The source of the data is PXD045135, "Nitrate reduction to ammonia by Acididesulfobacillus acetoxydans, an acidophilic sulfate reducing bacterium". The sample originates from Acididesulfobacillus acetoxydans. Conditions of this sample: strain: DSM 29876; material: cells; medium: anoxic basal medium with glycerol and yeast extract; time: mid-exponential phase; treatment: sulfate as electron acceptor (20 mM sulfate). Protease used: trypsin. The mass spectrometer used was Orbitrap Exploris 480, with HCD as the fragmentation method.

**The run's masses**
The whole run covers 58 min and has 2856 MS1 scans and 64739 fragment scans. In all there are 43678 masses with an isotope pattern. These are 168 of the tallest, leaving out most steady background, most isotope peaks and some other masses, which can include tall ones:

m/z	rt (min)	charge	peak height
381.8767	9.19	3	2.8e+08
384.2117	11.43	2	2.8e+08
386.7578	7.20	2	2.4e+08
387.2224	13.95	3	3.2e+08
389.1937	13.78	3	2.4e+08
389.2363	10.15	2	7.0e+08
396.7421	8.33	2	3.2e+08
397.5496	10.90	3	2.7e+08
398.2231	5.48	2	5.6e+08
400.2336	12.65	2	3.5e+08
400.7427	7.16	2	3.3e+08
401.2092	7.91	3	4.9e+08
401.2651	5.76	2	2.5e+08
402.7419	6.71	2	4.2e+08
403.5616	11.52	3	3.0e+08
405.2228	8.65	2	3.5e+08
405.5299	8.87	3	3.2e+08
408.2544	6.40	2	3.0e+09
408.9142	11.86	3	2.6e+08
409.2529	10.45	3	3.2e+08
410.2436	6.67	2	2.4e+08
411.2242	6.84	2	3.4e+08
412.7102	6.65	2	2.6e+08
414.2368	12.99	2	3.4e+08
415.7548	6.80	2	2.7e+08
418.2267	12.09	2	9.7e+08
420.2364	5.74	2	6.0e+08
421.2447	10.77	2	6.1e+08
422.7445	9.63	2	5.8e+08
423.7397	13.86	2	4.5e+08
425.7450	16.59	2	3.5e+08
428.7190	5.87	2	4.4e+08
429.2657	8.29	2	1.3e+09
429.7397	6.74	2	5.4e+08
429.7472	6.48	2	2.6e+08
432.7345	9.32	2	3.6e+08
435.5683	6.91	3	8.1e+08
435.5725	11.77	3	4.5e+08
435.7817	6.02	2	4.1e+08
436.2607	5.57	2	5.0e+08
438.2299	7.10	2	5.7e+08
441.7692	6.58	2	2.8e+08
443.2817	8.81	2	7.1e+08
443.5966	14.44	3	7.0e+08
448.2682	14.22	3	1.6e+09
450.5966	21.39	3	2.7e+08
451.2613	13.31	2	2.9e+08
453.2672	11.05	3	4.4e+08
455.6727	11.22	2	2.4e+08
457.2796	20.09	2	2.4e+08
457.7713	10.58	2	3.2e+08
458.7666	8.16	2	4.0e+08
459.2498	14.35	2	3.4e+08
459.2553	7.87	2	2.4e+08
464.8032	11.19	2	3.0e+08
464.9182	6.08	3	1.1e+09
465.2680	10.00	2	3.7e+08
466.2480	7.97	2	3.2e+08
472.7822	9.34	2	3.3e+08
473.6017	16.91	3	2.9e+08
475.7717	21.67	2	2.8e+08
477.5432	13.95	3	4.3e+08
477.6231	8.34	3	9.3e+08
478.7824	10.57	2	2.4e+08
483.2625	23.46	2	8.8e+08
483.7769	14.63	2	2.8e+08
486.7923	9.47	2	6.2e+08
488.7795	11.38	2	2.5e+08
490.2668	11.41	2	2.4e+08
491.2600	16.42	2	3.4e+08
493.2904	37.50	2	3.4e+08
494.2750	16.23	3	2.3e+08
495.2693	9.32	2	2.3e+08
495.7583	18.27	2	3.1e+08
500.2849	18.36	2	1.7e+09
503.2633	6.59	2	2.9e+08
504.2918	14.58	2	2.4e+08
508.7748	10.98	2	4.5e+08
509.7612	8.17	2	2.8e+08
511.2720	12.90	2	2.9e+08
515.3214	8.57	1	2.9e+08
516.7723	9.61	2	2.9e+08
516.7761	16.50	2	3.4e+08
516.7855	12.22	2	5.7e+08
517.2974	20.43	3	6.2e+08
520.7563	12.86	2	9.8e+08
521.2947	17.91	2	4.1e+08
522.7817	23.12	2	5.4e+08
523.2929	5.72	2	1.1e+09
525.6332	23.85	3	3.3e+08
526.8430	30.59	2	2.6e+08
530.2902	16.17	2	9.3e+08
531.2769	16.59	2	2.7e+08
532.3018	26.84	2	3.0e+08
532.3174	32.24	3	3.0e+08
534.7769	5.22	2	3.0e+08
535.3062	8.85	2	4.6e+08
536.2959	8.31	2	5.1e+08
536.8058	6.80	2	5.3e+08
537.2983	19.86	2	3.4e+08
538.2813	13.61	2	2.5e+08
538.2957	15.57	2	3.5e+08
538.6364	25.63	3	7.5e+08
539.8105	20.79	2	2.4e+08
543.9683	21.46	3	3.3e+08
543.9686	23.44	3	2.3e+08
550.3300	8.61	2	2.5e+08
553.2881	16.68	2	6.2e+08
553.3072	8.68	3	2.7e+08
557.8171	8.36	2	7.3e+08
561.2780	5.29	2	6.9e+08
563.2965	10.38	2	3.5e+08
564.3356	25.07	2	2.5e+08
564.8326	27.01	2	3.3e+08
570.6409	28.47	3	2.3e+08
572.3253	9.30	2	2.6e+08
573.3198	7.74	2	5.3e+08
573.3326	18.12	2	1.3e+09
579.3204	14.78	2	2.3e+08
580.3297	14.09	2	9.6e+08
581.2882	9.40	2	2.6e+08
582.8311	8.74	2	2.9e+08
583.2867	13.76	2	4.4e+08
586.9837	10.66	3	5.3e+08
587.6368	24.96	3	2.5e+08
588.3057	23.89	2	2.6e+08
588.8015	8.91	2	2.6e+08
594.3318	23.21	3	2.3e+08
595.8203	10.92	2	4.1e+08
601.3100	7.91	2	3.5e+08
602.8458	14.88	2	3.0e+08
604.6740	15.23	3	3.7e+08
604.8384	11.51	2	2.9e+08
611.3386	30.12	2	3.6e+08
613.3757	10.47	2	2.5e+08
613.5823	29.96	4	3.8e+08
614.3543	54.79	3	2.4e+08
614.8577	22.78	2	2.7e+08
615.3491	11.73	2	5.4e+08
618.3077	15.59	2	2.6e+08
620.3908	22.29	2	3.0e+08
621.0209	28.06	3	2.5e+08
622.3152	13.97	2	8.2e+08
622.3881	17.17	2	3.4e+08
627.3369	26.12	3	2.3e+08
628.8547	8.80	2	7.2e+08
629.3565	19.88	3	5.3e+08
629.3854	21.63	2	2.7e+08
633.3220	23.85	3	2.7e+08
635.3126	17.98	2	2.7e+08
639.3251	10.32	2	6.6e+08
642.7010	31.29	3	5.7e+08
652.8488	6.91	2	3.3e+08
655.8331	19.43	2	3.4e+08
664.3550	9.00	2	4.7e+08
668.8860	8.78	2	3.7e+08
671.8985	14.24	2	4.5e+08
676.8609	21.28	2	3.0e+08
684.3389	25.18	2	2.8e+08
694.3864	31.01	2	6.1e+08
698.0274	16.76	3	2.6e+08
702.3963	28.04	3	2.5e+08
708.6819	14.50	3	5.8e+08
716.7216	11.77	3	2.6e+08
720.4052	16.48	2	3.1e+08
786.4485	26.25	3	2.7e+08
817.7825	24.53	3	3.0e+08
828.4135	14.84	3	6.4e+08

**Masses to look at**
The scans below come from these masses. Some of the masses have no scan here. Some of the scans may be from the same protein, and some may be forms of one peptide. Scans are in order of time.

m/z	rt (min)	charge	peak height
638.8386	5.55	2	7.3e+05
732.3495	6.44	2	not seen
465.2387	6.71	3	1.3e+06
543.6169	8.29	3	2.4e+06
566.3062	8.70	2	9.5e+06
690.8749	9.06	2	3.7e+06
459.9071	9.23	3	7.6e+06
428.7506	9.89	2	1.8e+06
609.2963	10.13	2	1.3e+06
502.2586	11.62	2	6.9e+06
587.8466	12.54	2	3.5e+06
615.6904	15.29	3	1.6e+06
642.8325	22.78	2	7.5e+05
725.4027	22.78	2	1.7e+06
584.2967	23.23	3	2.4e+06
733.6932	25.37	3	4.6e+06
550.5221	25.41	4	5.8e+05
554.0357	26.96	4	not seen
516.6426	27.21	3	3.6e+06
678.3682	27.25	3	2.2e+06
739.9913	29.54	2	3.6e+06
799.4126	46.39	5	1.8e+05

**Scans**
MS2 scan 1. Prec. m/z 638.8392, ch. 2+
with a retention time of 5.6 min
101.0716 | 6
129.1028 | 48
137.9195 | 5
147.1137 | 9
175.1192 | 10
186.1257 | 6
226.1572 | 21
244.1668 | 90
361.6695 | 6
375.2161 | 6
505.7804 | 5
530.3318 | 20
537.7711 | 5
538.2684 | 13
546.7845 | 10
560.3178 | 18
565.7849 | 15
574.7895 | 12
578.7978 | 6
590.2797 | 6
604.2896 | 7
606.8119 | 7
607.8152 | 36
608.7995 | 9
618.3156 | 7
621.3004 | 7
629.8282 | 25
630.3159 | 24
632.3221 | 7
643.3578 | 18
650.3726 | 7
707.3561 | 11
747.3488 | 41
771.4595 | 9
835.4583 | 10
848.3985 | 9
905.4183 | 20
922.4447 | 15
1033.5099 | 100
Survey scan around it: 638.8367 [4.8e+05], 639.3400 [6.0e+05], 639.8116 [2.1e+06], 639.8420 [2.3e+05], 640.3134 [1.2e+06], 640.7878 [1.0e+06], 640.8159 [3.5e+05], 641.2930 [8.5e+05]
Call: AFRAGEDTGKPK
Estimated probability: 99%
Identified fragments: 1033.5099 b10 | 244.1668 y2 | 129.1028 y1-H2O | 747.3488 b7 | 629.8282 prec-H2O^2 | 226.1572 y2-H2O | 530.3318 y5 | 905.4183 b9 | 565.7849 b11^2 | 848.3985 b8 | 147.1137 y1 | 632.3221 b6 | 186.1257 internal-GK | 375.2161 b3

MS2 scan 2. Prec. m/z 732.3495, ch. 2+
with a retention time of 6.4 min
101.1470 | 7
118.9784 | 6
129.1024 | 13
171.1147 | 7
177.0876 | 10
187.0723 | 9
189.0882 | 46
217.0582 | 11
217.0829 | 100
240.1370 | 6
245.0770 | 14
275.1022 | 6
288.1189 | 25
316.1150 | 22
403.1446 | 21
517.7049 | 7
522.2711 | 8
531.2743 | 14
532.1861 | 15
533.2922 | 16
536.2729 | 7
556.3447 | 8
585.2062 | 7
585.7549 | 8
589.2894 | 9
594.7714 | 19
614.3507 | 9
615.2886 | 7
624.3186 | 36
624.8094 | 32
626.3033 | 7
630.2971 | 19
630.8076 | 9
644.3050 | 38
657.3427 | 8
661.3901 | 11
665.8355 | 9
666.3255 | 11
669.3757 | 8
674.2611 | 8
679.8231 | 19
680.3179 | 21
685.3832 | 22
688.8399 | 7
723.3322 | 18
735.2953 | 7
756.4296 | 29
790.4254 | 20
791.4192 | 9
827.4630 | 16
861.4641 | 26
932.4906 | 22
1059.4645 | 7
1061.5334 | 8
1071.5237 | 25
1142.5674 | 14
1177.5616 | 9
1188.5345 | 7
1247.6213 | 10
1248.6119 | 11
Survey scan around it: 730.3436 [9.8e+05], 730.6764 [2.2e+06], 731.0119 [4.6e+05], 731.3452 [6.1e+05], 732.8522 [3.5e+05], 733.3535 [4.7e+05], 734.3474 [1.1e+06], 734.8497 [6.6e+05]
Call: SEADEAAEKKEVAS
Estimated probability: 99%
Identified fragments: 217.0829 b2 | 189.0882 a2 | 644.3050 b12^2 | 624.3186 y12^2 | 861.4641 y8 | 288.1189 b3 | 932.4906 y9 | 316.1150 internal-EAD | 680.3179 y13-NH3^2 | 403.1446 b4 | 790.4254 y7 | 679.8231 b13^2 | 594.7714 b11^2 | 723.3322 prec-H2O^2 | 533.2922 y5 | 532.1861 b5 | 245.0770 internal-DE | 531.2743 y10^2 | 661.3901 y6 | 1247.6213 y12 | 177.0876 y2 | 187.0723 internal-AD | 674.2611 b7 | 522.2711 y10-H2O^2 | 1061.5334 y10 | 1188.5345 b11 | 688.8399 y13^2 | 585.2062 b6-H2O

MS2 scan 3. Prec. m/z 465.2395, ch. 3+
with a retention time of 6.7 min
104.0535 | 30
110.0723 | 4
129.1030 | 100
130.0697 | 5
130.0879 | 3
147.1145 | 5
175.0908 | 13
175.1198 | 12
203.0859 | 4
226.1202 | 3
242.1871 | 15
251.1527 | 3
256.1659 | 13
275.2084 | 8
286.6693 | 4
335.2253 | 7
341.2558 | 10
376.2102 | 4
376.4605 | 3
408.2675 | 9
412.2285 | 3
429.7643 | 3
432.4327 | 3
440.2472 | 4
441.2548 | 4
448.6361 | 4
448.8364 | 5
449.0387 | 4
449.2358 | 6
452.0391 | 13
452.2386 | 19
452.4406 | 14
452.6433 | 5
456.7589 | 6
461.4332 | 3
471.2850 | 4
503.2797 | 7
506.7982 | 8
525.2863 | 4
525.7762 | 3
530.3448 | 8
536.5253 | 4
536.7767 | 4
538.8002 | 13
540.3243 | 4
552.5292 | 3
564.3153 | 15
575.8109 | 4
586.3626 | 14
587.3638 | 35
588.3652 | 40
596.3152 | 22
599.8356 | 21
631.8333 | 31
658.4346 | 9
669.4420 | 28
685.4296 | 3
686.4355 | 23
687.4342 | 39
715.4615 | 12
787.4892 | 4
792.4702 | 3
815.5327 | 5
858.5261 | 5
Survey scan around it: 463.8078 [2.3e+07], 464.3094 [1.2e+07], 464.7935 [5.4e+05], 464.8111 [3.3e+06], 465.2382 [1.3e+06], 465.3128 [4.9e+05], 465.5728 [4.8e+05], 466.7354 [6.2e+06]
Call: MADAM[+15.9949]AEKGLGKR
Estimated probability: 99%
Identified fragments: 631.8333 y12^2 | 104.0535 imm. M | 596.3152 y11^2 | 599.8356 y12-CH4SO^2 | 564.3153 y11-CH4SO^2 | 175.0908 a2 | 538.8002 y10^2 | 175.1198 y1 | 658.4346 y6 | 530.3448 y5 | 506.7982 y10-CH4SO^2 | 503.2797 y9^2 | 858.5261 y8 | 203.0859 b2 | 471.2850 y9-CH4SO^2 | 787.4892 y7 | 429.7643 y8^2

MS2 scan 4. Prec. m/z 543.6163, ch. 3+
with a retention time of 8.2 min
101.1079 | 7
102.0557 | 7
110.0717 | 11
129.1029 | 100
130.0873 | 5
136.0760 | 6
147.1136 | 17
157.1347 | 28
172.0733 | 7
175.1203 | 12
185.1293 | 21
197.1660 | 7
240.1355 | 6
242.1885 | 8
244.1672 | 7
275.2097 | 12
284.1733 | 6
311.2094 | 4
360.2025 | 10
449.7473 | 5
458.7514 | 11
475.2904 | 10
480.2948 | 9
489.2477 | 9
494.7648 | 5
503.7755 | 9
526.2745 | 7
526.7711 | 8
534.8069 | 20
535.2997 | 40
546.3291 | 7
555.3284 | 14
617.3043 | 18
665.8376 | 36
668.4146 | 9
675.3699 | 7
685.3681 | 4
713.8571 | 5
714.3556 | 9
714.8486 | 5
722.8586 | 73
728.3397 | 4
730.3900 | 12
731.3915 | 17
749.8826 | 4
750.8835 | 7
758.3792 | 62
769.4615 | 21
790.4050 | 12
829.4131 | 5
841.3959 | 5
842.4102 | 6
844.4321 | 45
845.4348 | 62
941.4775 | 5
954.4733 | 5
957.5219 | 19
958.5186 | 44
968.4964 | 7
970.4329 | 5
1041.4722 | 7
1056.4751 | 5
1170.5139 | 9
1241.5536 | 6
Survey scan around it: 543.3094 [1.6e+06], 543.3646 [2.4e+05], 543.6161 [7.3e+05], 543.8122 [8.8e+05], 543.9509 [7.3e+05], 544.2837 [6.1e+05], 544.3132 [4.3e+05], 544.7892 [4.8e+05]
Call: LANPRSEADEAAEKK
Estimated probability: 99%
Identified fragments: 129.1029 y1-H2O | 722.8586 y13^2 | 758.3792 y14^2 | 535.2997 b5-NH3 | 665.8376 y12^2 | 157.1347 a2 | 185.1293 b2 | 617.3043 y11^2 | 147.1136 y1 | 275.2097 y2 | 790.4050 y7 | 475.2904 y4 | 714.3556 y13-H2O^2 13C | 101.1079 imm. K | 546.3291 y5 | 675.3699 y6 | 102.0557 imm. E | 954.4733 b9 | 713.8571 y13-H2O^2 | 130.0873 y1-NH3
Looks chimeric with: KLNLQEGQR (2+), giving 175.1203 y1 | 242.1885 b2 | 360.2025 y3 | 489.2477 y4 | 730.3900 y6 | 844.4321 y7 | 957.5219 y8

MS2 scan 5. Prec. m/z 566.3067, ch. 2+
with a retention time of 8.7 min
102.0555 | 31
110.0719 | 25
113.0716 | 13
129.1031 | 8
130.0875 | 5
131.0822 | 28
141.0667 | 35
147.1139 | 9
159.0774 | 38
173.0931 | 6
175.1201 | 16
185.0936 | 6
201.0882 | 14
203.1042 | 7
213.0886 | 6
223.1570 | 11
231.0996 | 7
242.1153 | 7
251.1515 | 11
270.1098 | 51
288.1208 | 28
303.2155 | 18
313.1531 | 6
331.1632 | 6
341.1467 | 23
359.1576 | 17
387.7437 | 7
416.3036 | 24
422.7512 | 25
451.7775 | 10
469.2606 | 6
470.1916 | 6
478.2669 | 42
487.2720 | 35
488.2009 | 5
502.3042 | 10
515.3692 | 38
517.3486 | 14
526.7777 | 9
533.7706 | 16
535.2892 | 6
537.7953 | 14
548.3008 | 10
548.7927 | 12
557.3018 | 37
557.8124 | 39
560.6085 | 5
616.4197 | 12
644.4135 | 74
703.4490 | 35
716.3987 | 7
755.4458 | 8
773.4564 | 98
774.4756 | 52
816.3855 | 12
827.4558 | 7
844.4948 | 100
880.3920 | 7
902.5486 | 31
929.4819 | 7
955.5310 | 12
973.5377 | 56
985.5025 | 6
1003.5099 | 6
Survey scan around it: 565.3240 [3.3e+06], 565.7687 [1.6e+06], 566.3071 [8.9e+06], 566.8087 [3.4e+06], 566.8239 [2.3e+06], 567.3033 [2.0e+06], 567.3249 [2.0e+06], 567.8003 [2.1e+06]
Call: GTEAEEVIRK
Estimated probability: 99%
Identified fragments: 844.4948 y7 | 773.4564 y6 | 644.4135 y5 | 973.5377 y8 | 270.1098 b3-H2O | 478.2669 y8-H2O^2 | 159.0774 b2 | 515.3692 y4 | 557.3018 prec-H2O^2 | 487.2720 y8^2 | 141.0667 b2-H2O | 102.0555 imm. E | 131.0822 a2 | 288.1208 b3 | 422.7512 y7^2 | 416.3036 y3 | 341.1467 b4-H2O | 303.2155 y2 | 359.1576 b4 | 201.0882 internal-EA | 537.7953 y9^2 | 955.5310 y8-H2O | 147.1139 y1 | 755.4458 y6-H2O | 129.1031 y1-H2O | 470.1916 b5-H2O | 173.0931 internal-EA-CO | 331.1632 a4 | 985.5025 b9 | 488.2009 b5 | 130.0875 y1-NH3
Looks chimeric with: ETGAASVTLKR (2+), giving 175.1201 y1 | 231.0996 b2 | 517.3486 y4 | 616.4197 y5 | 703.4490 y6 | 902.5486 y9

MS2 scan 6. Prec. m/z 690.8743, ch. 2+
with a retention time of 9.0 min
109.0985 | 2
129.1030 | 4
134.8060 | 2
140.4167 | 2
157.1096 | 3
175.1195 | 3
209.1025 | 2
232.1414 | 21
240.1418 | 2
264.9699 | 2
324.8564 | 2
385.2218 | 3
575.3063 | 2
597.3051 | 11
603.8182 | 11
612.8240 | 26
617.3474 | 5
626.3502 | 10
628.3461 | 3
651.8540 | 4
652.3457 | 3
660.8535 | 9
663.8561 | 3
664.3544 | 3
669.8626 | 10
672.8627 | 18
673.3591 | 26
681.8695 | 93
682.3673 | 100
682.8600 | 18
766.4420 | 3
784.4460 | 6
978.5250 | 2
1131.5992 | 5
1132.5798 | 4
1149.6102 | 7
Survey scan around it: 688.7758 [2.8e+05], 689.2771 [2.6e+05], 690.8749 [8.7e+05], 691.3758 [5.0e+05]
Call: EVRPDRLAPDGR
Estimated probability: 99%
Identified fragments: 682.3673 prec-NH3^2 | 681.8695 prec-H2O^2 | 232.1414 y2 | 603.8182 b11^2 | 597.3051 b5 | 626.3502 y11^2 | 1149.6102 b10 | 784.4460 y7 | 1131.5992 b10-H2O | 617.3474 y11-H2O^2 | 1132.5798 b10-NH3 | 175.1195 y1 | 766.4420 y7-H2O | 385.2218 b3 | 157.1096 y1-H2O | 628.3461 y6 | 978.5250 y9-H2O | 575.3063 b10^2

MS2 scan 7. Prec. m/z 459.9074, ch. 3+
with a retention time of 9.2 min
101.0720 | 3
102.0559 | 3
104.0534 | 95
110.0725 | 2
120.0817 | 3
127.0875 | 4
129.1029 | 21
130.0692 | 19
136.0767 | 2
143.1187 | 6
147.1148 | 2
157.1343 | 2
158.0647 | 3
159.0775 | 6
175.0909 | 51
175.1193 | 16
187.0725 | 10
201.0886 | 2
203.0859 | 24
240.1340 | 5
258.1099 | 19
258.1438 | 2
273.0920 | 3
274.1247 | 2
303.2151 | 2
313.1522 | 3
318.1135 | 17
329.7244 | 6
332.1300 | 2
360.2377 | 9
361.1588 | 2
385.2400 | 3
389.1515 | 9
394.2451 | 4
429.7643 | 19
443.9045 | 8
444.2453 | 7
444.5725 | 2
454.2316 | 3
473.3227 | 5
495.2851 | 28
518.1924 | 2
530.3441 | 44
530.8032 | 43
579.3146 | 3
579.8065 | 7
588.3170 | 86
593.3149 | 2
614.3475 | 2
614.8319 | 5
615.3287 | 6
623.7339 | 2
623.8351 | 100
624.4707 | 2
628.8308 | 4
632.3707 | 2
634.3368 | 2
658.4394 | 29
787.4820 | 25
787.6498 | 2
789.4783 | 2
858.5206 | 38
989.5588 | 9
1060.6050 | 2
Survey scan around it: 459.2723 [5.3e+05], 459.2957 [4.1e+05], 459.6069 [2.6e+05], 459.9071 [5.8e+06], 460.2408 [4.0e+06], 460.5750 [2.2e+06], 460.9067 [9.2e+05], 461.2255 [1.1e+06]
Compared with scan 3, this peptide measures about 16.00 Da lighter. Shared peaks include scan 3's b2, y1, y5, y6, y7, y8 and y8^2. Shifted by that mass, divided by the ion's charge: scan 3's y9^2 to 495.2851, y10^2 to 530.8032, y11^2 to 588.3170, y12^2 to 623.8351.
Call: MADAMAEKGLGKR
Estimated probability: 99%
Identified fragments: 623.8351 y12^2 | 104.0534 imm. M | 588.3170 y11^2 | 175.0909 a2 | 530.3441 y5 | 530.8032 y10^2 | 858.5206 y8 | 658.4394 y6 | 495.2851 y9^2 | 787.4820 y7 | 203.0859 b2 | 258.1099 internal-ADA | 429.7643 y8^2 | 318.1135 b3 | 175.1193 y1 | 187.0725 internal-AD | 989.5588 y9 | 389.1515 b4 | 360.2377 y3 | 579.8065 y11-NH3^2 | 615.3287 y12-NH3^2 | 329.7244 y6^2 | 159.0775 internal-AD-CO | 240.1340 internal-EK-H2O | 614.8319 y12-H2O^2 | 473.3227 y4 | 394.2451 y7^2 | 454.2316 prec-NH3^3 | 579.3146 y11-H2O^2 | 385.2400 y7-H2O^2 | 102.0559 imm. E | 258.1438 internal-EK | 361.1588 a4 | 1060.6050 y10 | 201.0886 internal-AE | 332.1300 internal-MAE | 274.1247 internal-AMA | 303.2151 y2

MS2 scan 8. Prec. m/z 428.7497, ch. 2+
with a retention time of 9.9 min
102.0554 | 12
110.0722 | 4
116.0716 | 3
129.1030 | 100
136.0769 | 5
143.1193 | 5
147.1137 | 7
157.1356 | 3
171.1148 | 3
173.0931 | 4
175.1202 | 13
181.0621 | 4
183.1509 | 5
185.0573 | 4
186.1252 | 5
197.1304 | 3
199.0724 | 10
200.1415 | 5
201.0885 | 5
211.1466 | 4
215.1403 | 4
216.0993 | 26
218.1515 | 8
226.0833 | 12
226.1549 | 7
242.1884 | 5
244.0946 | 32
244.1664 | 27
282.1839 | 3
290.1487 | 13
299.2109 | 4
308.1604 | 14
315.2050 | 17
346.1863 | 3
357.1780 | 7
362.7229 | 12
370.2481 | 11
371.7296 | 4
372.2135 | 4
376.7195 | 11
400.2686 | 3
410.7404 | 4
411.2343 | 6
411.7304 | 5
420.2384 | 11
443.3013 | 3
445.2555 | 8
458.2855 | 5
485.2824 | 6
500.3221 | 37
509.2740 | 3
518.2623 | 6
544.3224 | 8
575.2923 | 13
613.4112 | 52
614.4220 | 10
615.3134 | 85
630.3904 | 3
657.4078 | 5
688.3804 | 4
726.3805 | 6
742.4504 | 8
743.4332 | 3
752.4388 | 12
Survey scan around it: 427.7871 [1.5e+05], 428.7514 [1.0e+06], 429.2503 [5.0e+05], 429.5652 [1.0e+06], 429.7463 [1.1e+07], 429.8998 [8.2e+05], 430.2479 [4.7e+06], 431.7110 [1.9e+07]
Call: NELGKAPK
Estimated probability: 99%
Identified fragments: 129.1030 y1-H2O | 613.4112 y6 | 500.3221 y5 | 244.0946 b2 | 244.1664 y2 | 216.0993 a2 | 315.2050 y3 | 226.0833 b2-H2O | 102.0554 imm. E | 362.7229 y7-H2O^2 | 370.2481 internal-LGKA | 420.2384 prec-NH3^2 | 742.4504 y7 | 357.1780 b3 | 226.1549 y2-H2O | 147.1137 y1 | 371.7296 y7^2 | 299.2109 internal-LGK | 443.3013 y4

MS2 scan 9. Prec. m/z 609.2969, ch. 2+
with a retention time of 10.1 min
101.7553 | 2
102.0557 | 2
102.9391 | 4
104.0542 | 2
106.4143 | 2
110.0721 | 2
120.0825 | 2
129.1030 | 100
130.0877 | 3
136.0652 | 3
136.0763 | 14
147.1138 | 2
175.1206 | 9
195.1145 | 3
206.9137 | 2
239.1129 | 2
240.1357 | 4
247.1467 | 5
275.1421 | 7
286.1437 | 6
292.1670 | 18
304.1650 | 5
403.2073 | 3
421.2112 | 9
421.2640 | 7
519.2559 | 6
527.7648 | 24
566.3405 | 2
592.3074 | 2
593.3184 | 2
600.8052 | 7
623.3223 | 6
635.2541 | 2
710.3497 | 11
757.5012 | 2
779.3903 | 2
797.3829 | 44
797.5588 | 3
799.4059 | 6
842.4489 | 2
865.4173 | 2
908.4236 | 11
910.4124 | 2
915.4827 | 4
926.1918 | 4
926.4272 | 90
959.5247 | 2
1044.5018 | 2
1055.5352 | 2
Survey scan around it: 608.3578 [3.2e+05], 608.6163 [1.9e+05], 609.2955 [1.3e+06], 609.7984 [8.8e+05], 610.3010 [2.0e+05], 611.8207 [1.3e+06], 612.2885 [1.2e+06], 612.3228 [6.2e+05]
Call: YKESSSDFVR
Estimated probability: 99%
Identified fragments: 926.4272 y8 | 797.3829 y7 | 527.7648 y9^2 | 292.1670 b2 | 136.0763 imm. Y | 710.3497 y6 | 908.4236 y8-H2O | 421.2112 b3 | 175.1206 y1 | 275.1421 b2-NH3 | 623.3223 y5 | 519.2559 y4-NH3 | 247.1467 internal-FV | 102.0557 imm. E | 120.0825 imm. F

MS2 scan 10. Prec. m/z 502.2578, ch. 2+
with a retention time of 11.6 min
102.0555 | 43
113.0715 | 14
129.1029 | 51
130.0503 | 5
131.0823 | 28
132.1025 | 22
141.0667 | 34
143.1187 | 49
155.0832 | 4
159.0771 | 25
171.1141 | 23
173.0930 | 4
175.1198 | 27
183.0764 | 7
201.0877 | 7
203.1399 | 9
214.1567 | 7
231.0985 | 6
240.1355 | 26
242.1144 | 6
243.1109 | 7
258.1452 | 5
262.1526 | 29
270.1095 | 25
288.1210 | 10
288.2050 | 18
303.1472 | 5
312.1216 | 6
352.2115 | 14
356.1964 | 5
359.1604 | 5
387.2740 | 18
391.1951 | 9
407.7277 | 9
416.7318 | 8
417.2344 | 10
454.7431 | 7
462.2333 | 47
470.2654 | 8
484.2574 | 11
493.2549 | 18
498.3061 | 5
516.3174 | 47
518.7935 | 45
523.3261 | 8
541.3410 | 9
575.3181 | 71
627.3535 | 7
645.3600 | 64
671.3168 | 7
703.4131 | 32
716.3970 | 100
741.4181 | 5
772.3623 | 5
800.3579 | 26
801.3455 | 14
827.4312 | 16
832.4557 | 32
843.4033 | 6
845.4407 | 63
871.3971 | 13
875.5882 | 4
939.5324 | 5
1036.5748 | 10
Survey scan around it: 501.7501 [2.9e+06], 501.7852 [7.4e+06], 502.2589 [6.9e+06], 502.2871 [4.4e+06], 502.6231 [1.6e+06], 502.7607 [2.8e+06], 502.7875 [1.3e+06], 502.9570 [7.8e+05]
Relative to scan 5, the neutral mass is about 128.10 Da lighter. Recurring here: that scan's b2, b3 and b4. Shifted by that mass: scan 5's y2 to 175.1198 (y1 here), y3 to 288.2050 (y2 here), y4 to 387.2740 (y3 here), y5 to 516.3174 (y4 here), y6 to 645.3600 (y5 here).
Call: GTEAEEVIR
Estimated probability: 99%
Identified fragments: 716.3970 y6 | 645.3600 y5 | 845.4407 y7 | 516.3174 y4 | 102.0555 imm. E | 141.0667 b2-H2O | 131.0823 a2 | 175.1198 y1 | 270.1095 b3-H2O | 159.0771 b2 | 387.2740 y3 | 288.2050 y2 | 493.2549 prec-H2O^2 | 827.4312 y7-H2O | 288.1210 b3 | 627.3535 y5-H2O | 201.0877 internal-EA | 183.0764 internal-EA-H2O | 231.0985 internal-TE | 359.1604 b4 | 498.3061 y4-H2O | 173.0930 internal-EA-CO
Looks chimeric with: GLEKLAESR (2+), giving 171.1141 b2 | 262.1526 y2 | 391.1951 y3 | 462.2333 y4 | 541.3410 b5 | 575.3181 y5 | 703.4131 y6 | 741.4181 b7 | 832.4557 y7

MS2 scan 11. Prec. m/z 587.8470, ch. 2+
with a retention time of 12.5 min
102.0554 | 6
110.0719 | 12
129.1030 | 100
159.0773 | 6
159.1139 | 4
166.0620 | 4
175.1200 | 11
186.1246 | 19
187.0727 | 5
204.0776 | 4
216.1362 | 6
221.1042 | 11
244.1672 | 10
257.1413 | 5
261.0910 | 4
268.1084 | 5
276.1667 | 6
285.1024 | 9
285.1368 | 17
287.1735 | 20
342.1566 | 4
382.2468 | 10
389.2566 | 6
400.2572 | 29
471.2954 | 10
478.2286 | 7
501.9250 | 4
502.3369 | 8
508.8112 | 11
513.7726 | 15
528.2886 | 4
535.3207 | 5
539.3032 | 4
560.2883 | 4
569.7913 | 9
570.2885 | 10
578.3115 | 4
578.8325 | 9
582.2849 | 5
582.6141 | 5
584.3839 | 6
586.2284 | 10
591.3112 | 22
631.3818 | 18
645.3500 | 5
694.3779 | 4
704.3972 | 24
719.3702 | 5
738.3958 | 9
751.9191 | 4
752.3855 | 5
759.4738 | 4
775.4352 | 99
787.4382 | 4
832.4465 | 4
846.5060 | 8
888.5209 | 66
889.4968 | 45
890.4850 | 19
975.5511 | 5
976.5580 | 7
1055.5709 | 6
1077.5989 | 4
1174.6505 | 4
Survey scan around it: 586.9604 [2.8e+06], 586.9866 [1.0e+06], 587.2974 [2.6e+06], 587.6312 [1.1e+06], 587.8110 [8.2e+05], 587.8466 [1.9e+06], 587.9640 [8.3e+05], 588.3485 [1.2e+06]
Call: TGKIAILRSES
Estimated probability: 99%
Identified fragments: 775.4352 y7 | 888.5209 y8 | 400.2572 b4 | 704.3972 y6 | 591.3112 y5 | 287.1735 b3 | 508.8112 y9^2 | 471.2954 b5 | 382.2468 b4-H2O | 478.2286 y4 | 584.3839 b6 | 159.0773 b2 | 102.0554 imm. E | 535.3207 b10^2
Looks chimeric with: M[+15.9949]HSVDPTESKEILTR (3+), giving 175.1200 y1 | 276.1667 y2 | 285.1024 b2 | 502.3369 y4 | 586.2284 b5 | 631.3818 y5 | 759.4738 y6 | 846.5060 y7 | 975.5511 y8

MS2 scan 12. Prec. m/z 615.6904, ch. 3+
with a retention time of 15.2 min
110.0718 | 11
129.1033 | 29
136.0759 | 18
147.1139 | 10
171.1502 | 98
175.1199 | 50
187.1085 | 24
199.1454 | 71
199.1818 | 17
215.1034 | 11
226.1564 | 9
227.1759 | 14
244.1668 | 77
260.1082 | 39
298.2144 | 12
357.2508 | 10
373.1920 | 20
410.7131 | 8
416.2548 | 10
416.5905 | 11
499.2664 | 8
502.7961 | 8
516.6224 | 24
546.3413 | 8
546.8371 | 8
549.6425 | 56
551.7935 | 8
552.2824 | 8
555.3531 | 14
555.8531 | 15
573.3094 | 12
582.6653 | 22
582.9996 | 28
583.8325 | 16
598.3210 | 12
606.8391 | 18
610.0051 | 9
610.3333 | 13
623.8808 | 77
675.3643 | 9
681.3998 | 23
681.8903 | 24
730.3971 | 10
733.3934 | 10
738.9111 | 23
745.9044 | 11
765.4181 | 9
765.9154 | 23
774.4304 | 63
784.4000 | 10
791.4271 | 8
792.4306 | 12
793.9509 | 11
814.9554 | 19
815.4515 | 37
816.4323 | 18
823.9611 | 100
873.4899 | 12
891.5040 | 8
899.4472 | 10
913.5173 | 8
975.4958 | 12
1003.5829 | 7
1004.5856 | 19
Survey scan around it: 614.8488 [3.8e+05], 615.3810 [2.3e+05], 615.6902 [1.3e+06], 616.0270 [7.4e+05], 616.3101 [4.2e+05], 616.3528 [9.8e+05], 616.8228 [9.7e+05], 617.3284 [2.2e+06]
Call: VVVADDHPLLREGLRR
Estimated probability: 99%
Identified fragments: 823.9611 y14^2 | 171.1502 a2 | 623.8808 y10^2 | 199.1454 b2 | 774.4304 y13^2 | 549.6425 y14^3 | 175.1199 y1 | 815.4515 y14-NH3^2 | 582.9996 y15^3 13C | 516.6224 y13^3 | 765.9154 y13-NH3^2 | 738.9111 y12^2 | 681.3998 y11^2 | 582.6653 y15^3 | 814.9554 y14-H2O^2 | 199.1818 internal-LL-CO | 555.8531 y9^2 13C | 555.3531 y9^2 | 227.1759 internal-LL | 873.4899 y15^2 | 298.2144 b3 | 110.0718 imm. H | 730.3971 y12-NH3^2 | 765.4181 y13-H2O^2 | 546.8371 y9-NH3^2 | 546.3413 y9-H2O^2

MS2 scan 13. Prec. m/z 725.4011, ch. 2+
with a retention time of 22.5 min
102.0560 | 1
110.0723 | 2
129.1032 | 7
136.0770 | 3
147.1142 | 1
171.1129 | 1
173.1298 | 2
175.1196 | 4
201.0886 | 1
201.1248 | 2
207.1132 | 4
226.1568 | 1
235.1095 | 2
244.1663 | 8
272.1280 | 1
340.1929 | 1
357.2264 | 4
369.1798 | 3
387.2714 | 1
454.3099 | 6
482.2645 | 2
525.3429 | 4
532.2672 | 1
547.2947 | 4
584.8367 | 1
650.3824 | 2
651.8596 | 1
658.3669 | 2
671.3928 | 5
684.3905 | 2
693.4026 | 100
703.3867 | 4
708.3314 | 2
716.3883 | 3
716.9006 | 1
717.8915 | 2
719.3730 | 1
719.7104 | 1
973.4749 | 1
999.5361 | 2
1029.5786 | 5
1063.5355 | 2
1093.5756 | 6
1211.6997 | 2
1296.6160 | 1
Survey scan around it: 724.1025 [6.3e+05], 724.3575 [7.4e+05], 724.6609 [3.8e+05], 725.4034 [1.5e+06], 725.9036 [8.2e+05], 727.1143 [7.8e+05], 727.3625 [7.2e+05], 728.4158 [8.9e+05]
Call: TVRPYGLM[+15.9949]ELVR
Estimated probability: 90%
Identified fragments: 693.4026 prec-CH4SO^2 | 1093.5756 y9 | 1029.5786 y9-CH4SO | 357.2264 b3 | 175.1196 y1 | 547.2947 y9^2 | 136.0770 imm. Y | 716.3883 prec-H2O^2 | 173.1298 a2 | 201.1248 b2 | 1063.5355 b9 | 999.5361 b9-CH4SO | 102.0560 imm. E | 532.2672 b9^2 | 387.2714 y3

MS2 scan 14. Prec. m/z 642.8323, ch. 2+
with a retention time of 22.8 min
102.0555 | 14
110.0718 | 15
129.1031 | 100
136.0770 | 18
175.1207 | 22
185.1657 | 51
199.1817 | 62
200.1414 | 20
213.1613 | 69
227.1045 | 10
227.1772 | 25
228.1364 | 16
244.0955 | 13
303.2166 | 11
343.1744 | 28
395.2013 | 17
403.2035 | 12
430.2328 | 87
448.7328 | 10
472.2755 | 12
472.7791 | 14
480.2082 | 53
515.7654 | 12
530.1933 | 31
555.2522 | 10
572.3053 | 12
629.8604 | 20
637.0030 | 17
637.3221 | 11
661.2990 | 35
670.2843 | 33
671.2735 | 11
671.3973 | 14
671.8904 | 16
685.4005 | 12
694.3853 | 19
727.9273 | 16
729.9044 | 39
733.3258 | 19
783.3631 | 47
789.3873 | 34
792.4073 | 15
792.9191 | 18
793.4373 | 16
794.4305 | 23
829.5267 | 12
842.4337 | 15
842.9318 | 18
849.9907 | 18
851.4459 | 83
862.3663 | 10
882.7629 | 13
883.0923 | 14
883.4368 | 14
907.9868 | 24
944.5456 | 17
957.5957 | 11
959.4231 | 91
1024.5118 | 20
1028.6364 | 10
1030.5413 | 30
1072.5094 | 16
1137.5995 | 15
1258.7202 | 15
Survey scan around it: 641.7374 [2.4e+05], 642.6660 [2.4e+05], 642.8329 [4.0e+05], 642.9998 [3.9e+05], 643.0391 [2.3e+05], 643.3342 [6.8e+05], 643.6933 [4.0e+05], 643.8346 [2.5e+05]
Call: VILPEGMDPGEK
Estimated probability: 90%
Identified fragments: 129.1031 y1-H2O | 959.4231 y9 | 430.2328 y4 | 213.1613 b2 | 480.2082 y9^2 | 185.1657 a2 | 530.1933 internal-PEGMD | 733.3258 y7 | 1072.5094 y10 | 102.0555 imm. E | 862.3663 y8

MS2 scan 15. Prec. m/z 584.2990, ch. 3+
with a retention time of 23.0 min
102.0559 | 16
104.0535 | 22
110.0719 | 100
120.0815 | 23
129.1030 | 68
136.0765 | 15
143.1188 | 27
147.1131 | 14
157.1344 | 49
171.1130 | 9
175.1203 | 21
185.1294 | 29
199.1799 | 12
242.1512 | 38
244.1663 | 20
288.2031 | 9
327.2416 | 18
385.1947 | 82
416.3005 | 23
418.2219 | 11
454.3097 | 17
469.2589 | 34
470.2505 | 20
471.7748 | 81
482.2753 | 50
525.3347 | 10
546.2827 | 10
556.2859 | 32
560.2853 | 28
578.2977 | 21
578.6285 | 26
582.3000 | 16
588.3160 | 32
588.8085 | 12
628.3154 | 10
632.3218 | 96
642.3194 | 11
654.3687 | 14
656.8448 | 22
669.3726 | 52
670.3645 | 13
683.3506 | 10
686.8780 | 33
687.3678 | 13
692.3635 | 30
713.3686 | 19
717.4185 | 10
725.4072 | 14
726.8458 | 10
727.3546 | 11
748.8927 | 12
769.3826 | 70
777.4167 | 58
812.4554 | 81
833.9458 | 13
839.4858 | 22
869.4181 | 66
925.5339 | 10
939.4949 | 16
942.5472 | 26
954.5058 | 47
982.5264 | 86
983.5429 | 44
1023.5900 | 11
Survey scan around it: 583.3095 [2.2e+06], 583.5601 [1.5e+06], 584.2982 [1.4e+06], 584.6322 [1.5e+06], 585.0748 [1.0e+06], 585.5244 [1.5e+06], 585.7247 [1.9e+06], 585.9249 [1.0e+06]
Call: AARPGETEGIHYFFR
Estimated probability: 99%
Identified fragments: 110.0719 imm. H | 632.3218 y4 | 385.1947 y5^2 | 769.3826 y5 | 869.4181 b9 | 469.2589 y3 | 560.2853 b11^2 | 578.6285 prec-NH3^3 | 120.0815 imm. F | 175.1203 y1 | 578.2977 prec-H2O^3 | 470.2505 y7^2 | 102.0559 imm. E | 582.3000 b6 | 939.4949 y7 | 136.0765 imm. Y | 683.3506 b7 | 726.8458 y12^2

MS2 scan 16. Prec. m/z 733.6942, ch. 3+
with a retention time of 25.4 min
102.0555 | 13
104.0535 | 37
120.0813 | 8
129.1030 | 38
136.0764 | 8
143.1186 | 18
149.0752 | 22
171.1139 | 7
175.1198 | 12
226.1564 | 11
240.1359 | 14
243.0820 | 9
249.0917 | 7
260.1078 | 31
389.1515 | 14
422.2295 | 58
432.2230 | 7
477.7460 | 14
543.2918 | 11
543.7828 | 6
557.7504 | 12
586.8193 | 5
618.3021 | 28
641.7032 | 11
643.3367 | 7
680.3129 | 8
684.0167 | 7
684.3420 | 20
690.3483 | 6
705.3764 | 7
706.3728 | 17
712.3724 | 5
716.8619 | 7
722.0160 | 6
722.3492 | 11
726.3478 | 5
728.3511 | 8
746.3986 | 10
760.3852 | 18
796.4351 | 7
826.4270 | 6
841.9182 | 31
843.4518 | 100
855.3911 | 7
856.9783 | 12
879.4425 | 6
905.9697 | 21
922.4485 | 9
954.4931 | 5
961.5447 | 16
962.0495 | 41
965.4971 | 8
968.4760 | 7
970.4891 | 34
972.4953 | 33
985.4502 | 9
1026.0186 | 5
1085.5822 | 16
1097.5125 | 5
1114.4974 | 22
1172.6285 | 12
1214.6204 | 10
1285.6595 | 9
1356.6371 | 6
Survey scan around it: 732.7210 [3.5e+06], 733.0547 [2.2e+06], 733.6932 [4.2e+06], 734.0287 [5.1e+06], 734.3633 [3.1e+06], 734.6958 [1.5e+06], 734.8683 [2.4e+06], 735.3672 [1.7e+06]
Call: MQEKYSFAEIEPKWQER
Estimated probability: 99%
Identified fragments: 843.4518 y6 | 422.2295 y6^2 | 104.0535 imm. M | 970.4891 y15^2 | 972.4953 y7 | 841.9182 y13^2 | 260.1078 b2 | 618.3021 y4 | 1114.4974 b9 | 905.9697 y14^2 | 760.3852 y12^2 | 1085.5822 y8 | 477.7460 y7-H2O^2 | 389.1515 b3 | 102.0555 imm. E | 175.1198 y1 | 557.7504 b9^2 | 543.2918 y8^2 | 226.1564 internal-PK | 1214.6204 y9 | 746.3986 y5 | 243.0820 b2-NH3 | 1285.6595 y10 | 985.4502 b8 | 136.0764 imm. Y | 680.3129 b5 | 120.0813 imm. F | 643.3367 y10^2 | 716.8619 y11^2 | 432.2230 y3 | 826.4270 y6-NH3 | 954.4931 y7-H2O

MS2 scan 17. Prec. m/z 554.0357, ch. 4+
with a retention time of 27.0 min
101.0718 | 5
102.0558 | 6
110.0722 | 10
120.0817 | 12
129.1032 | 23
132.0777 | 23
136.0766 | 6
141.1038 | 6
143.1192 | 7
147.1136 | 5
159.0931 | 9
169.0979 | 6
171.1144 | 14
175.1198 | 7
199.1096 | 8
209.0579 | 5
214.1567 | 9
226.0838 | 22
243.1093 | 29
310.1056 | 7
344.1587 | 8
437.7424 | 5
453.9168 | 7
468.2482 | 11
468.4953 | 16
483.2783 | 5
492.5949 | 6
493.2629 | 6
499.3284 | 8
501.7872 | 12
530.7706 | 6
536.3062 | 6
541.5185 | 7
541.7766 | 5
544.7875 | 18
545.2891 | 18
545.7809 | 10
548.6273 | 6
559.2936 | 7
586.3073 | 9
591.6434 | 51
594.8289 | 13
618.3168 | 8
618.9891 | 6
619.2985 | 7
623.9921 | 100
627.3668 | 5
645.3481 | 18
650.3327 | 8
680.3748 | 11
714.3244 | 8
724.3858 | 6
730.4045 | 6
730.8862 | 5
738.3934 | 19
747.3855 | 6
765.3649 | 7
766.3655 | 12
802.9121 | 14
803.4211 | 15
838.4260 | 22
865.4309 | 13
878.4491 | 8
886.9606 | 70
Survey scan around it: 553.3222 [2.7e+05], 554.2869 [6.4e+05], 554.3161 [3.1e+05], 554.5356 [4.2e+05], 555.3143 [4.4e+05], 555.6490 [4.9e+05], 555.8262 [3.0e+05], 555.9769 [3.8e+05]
Call: NQTPPAEWTWKNIANMRR
Estimated probability: 99%
Identified fragments: 623.9921 y15^3 | 886.9606 y14^2 | 591.6434 y14^3 | 243.1093 b2 | 226.0838 b2-NH3 | 838.4260 y13^2 | 738.3934 y11^2 | 645.3481 y10^2 | 468.4953 y15^4 13C | 803.4211 y12^2 13C | 802.9121 y12^2 | 171.1144 internal-TP-CO | 594.8289 y9^2 | 501.7872 y8^2 | 468.2482 y15^4 | 159.0931 imm. W | 586.3073 y9-NH3^2 | 878.4491 y14-NH3^2 | 199.1096 internal-TP | 344.1587 b3 | 175.1198 y1 | 559.2936 y13^3 | 169.0979 internal-PA | 141.1038 internal-PA-CO | 102.0558 imm. E | 492.5949 y11^3 | 101.0718 imm. Q | 437.7424 y7^2

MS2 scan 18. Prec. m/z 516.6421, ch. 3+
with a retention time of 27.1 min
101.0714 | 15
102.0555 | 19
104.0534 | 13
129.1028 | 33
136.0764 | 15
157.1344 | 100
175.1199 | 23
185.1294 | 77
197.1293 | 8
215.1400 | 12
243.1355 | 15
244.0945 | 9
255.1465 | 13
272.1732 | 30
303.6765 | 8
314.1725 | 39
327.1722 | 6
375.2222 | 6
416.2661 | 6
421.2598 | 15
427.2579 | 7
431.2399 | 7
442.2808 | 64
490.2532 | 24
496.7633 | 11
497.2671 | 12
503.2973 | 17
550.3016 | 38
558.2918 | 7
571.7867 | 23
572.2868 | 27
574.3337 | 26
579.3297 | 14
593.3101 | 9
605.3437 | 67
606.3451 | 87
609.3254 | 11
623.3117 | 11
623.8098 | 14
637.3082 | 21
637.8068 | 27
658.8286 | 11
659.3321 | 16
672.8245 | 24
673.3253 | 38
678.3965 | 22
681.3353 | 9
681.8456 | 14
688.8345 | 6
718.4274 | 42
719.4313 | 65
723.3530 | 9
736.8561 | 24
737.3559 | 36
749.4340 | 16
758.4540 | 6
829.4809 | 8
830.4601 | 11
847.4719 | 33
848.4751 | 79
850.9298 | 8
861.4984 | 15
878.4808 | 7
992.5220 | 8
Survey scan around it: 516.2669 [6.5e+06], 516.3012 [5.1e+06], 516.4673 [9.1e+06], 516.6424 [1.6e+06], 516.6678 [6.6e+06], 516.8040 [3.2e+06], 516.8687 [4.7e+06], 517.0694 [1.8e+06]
Call: IAAVHNIAAIASGIAR
Estimated probability: 99%
Identified fragments: 157.1344 a2 | 606.3451 b6 | 185.1294 b2 | 719.4313 b7 | 574.3337 y6 | 175.1199 y1 | 678.3965 b15-H2O^2 | 503.2973 y5 | 861.4984 b9 | 829.4809 y9 | 303.6765 b6^2 | 758.4540 y8 | 416.2661 y4
Looks chimeric with: ALELYGIPR (2+), giving 272.1732 y2 | 314.1725 b3 | 427.2579 b4 | 442.2808 y4 | 605.3437 y5 | 718.4274 y6 | 847.4719 y7

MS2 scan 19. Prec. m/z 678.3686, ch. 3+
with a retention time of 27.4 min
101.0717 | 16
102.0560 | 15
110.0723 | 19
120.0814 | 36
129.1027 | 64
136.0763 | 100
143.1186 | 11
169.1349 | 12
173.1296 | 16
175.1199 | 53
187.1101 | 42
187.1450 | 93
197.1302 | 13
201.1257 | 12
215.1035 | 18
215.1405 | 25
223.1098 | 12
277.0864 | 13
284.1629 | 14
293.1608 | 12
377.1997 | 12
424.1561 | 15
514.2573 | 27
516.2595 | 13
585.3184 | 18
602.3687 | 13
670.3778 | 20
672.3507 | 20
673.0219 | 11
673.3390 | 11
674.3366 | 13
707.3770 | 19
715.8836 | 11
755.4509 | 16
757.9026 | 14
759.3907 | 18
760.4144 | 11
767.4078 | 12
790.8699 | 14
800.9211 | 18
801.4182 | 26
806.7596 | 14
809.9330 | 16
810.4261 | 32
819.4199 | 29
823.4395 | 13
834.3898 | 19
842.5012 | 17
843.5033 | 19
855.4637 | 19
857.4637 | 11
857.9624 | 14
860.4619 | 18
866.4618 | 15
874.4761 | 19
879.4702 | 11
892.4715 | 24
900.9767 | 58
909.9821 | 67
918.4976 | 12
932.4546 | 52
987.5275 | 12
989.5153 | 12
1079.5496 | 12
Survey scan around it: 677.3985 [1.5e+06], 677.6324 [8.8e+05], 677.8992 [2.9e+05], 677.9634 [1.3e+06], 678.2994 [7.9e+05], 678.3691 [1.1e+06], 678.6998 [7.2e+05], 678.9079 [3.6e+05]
Call: TLSLSTPDFLIERNRDR
Estimated probability: 90%
Identified fragments: 187.1450 a2 | 909.9821 y15^2 | 900.9767 y15-H2O^2 | 175.1199 y1 | 120.0814 imm. F | 801.4182 y13-NH3^2 | 215.1405 b2 | 707.3770 y11-NH3^2 | 800.9211 y13-H2O^2 | 866.4618 y14^2 | 102.0560 imm. E | 284.1629 b3-H2O | 857.9624 y14-H2O^2 13C | 197.1302 b2-H2O | 857.4637 y14-H2O^2 | 715.8836 y11^2

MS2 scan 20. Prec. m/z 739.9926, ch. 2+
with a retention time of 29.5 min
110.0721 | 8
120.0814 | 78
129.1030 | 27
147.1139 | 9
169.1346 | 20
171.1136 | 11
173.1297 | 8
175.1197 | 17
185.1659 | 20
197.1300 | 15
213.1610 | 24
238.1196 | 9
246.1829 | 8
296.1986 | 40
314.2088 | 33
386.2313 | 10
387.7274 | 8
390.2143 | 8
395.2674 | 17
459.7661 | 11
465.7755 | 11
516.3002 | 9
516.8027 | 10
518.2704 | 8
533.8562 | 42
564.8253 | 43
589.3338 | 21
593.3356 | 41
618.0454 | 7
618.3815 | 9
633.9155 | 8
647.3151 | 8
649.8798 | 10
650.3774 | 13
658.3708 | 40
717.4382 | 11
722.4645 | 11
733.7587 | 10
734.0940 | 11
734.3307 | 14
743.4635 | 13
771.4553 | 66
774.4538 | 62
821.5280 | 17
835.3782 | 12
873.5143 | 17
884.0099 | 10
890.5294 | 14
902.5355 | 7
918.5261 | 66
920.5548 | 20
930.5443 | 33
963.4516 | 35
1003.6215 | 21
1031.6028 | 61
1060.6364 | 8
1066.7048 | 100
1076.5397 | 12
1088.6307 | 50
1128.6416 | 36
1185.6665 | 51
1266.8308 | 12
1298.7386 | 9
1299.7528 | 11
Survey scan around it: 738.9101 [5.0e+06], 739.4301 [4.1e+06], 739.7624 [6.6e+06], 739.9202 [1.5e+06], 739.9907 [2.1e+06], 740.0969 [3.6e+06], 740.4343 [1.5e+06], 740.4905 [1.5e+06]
Call: VITVPGKLVNLVVK
Estimated probability: 90%
Identified fragments: 1066.7048 y10 | 533.8562 y10^2 | 296.1986 b3-H2O | 314.2088 b3 | 129.1030 y1-H2O | 213.1610 b2 | 185.1659 a2 | 395.2674 b4-H2O | 1266.8308 y12 | 147.1139 y1 | 246.1829 y2 | 633.9155 y12^2
Looks chimeric with: RPIGSFIFLGPTGVGKTELAR (3+), giving 175.1197 y1 | 589.3338 y5 | 658.3708 b6 | 771.4553 b7 | 774.4538 y7 | 918.5261 b8 | 930.5443 y9 | 1088.6307 b10 | 1128.6416 y11 | 1185.6665 y12

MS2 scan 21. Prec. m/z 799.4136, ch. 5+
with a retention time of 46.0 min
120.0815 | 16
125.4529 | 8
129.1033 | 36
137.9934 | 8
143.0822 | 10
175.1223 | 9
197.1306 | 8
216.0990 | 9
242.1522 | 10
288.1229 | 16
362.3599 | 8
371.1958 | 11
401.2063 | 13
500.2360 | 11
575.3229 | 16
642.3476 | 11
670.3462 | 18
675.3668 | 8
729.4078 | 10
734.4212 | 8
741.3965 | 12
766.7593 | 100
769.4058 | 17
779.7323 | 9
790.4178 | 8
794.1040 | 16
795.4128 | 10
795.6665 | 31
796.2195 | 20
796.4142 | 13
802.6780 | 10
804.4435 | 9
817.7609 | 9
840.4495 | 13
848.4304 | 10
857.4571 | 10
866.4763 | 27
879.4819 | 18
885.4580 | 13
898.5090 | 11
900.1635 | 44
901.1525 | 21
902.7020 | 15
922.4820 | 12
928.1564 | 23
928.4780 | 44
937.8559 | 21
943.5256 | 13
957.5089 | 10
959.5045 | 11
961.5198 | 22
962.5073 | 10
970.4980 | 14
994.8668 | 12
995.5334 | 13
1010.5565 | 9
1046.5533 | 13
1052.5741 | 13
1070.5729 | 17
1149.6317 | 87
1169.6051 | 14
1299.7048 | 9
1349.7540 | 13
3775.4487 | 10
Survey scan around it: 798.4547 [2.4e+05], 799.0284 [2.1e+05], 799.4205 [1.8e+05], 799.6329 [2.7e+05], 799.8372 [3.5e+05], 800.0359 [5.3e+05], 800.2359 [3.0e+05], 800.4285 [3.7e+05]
Call: unknown

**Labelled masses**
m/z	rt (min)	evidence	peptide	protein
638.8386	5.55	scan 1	AFRAGEDTGKPK	leuS
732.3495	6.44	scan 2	SEADEAAEKKEVAS	ABC transporter (A0A8S0W657)
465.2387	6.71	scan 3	MADAM[+15.9949]AEKGLGKR	leuS
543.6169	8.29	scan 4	LANPRSEADEAAEKK	ABC transporter (A0A8S0W657)
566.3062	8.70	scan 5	GTEAEEVIRK	gmk
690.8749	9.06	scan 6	EVRPDRLAPDGR	leuS
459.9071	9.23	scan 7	MADAMAEKGLGKR	leuS
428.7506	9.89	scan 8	NELGKAPK	Alanine-tRNA ligase (A0A8S0XCJ8)
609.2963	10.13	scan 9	YKESSSDFVR	uvrA
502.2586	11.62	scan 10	GTEAEEVIR	gmk
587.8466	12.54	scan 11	TGKIAILRSES	Acetolactate synthase small subunit (A0A8S0Y360)
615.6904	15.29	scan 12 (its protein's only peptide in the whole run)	VVVADDHPLLREGLRR	Stage 0 sporulation protein A homolog (A0A8S0WZ89) (rests on one peptide)
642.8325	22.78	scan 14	VILPEGMDPGEK	leuS
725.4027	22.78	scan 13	TVRPYGLM[+15.9949]ELVR	Acetolactate synthase small subunit (A0A8S0Y360)
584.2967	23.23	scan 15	AARPGETEGIHYFFR	gmk
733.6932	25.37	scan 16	MQEKYSFAEIEPKWQER	leuS
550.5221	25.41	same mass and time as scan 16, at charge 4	MQEKYSFAEIEPKWQER	leuS
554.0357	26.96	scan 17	NQTPPAEWTWKNIANMRR	leuS
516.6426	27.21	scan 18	IAAVHNIAAIASGIAR	glutamate synthase (NADPH) (A0A8S0W2H4)
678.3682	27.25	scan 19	TLSLSTPDFLIERNRDR	glutamate synthase (NADPH) (A0A8S0W2H4)
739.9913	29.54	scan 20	VITVPGKLVNLVVK	leuS
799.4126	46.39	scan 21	unknown	-

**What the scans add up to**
- Scans 1, 3, 6, 7, 14, 16, 17 and 20: 7 peptides of Leucine--tRNA ligase (leuS, A0A8S0VVF4). These scans cover residues 1-17, 23-34, 93-110, 362-373, 405-417, 663-674 and 843-856 of its 856 residues.
- Scans 2 and 4: 2 peptides of ABC transporter (DEACI_0135, A0A8S0W657). These scans cover residues 229-247 of its 247 residues.
- Scans 5, 10 and 15: 3 peptides of Guanylate kinase (gmk, A0A8S0VYA9). These scans cover residues 54-68 and 150-159 of its 213 residues.
- Scans 11 and 13: 2 peptides of Acetolactate synthase small subunit (DEACI_2332, A0A8S0Y360). These scans cover residues 137-159 of its 159 residues.
- Scans 18 and 19: 2 peptides of glutamate synthase (NADPH) (DEACI_1341, A0A8S0W2H4). These scans cover residues 2-18 and 310-325 of its 500 residues.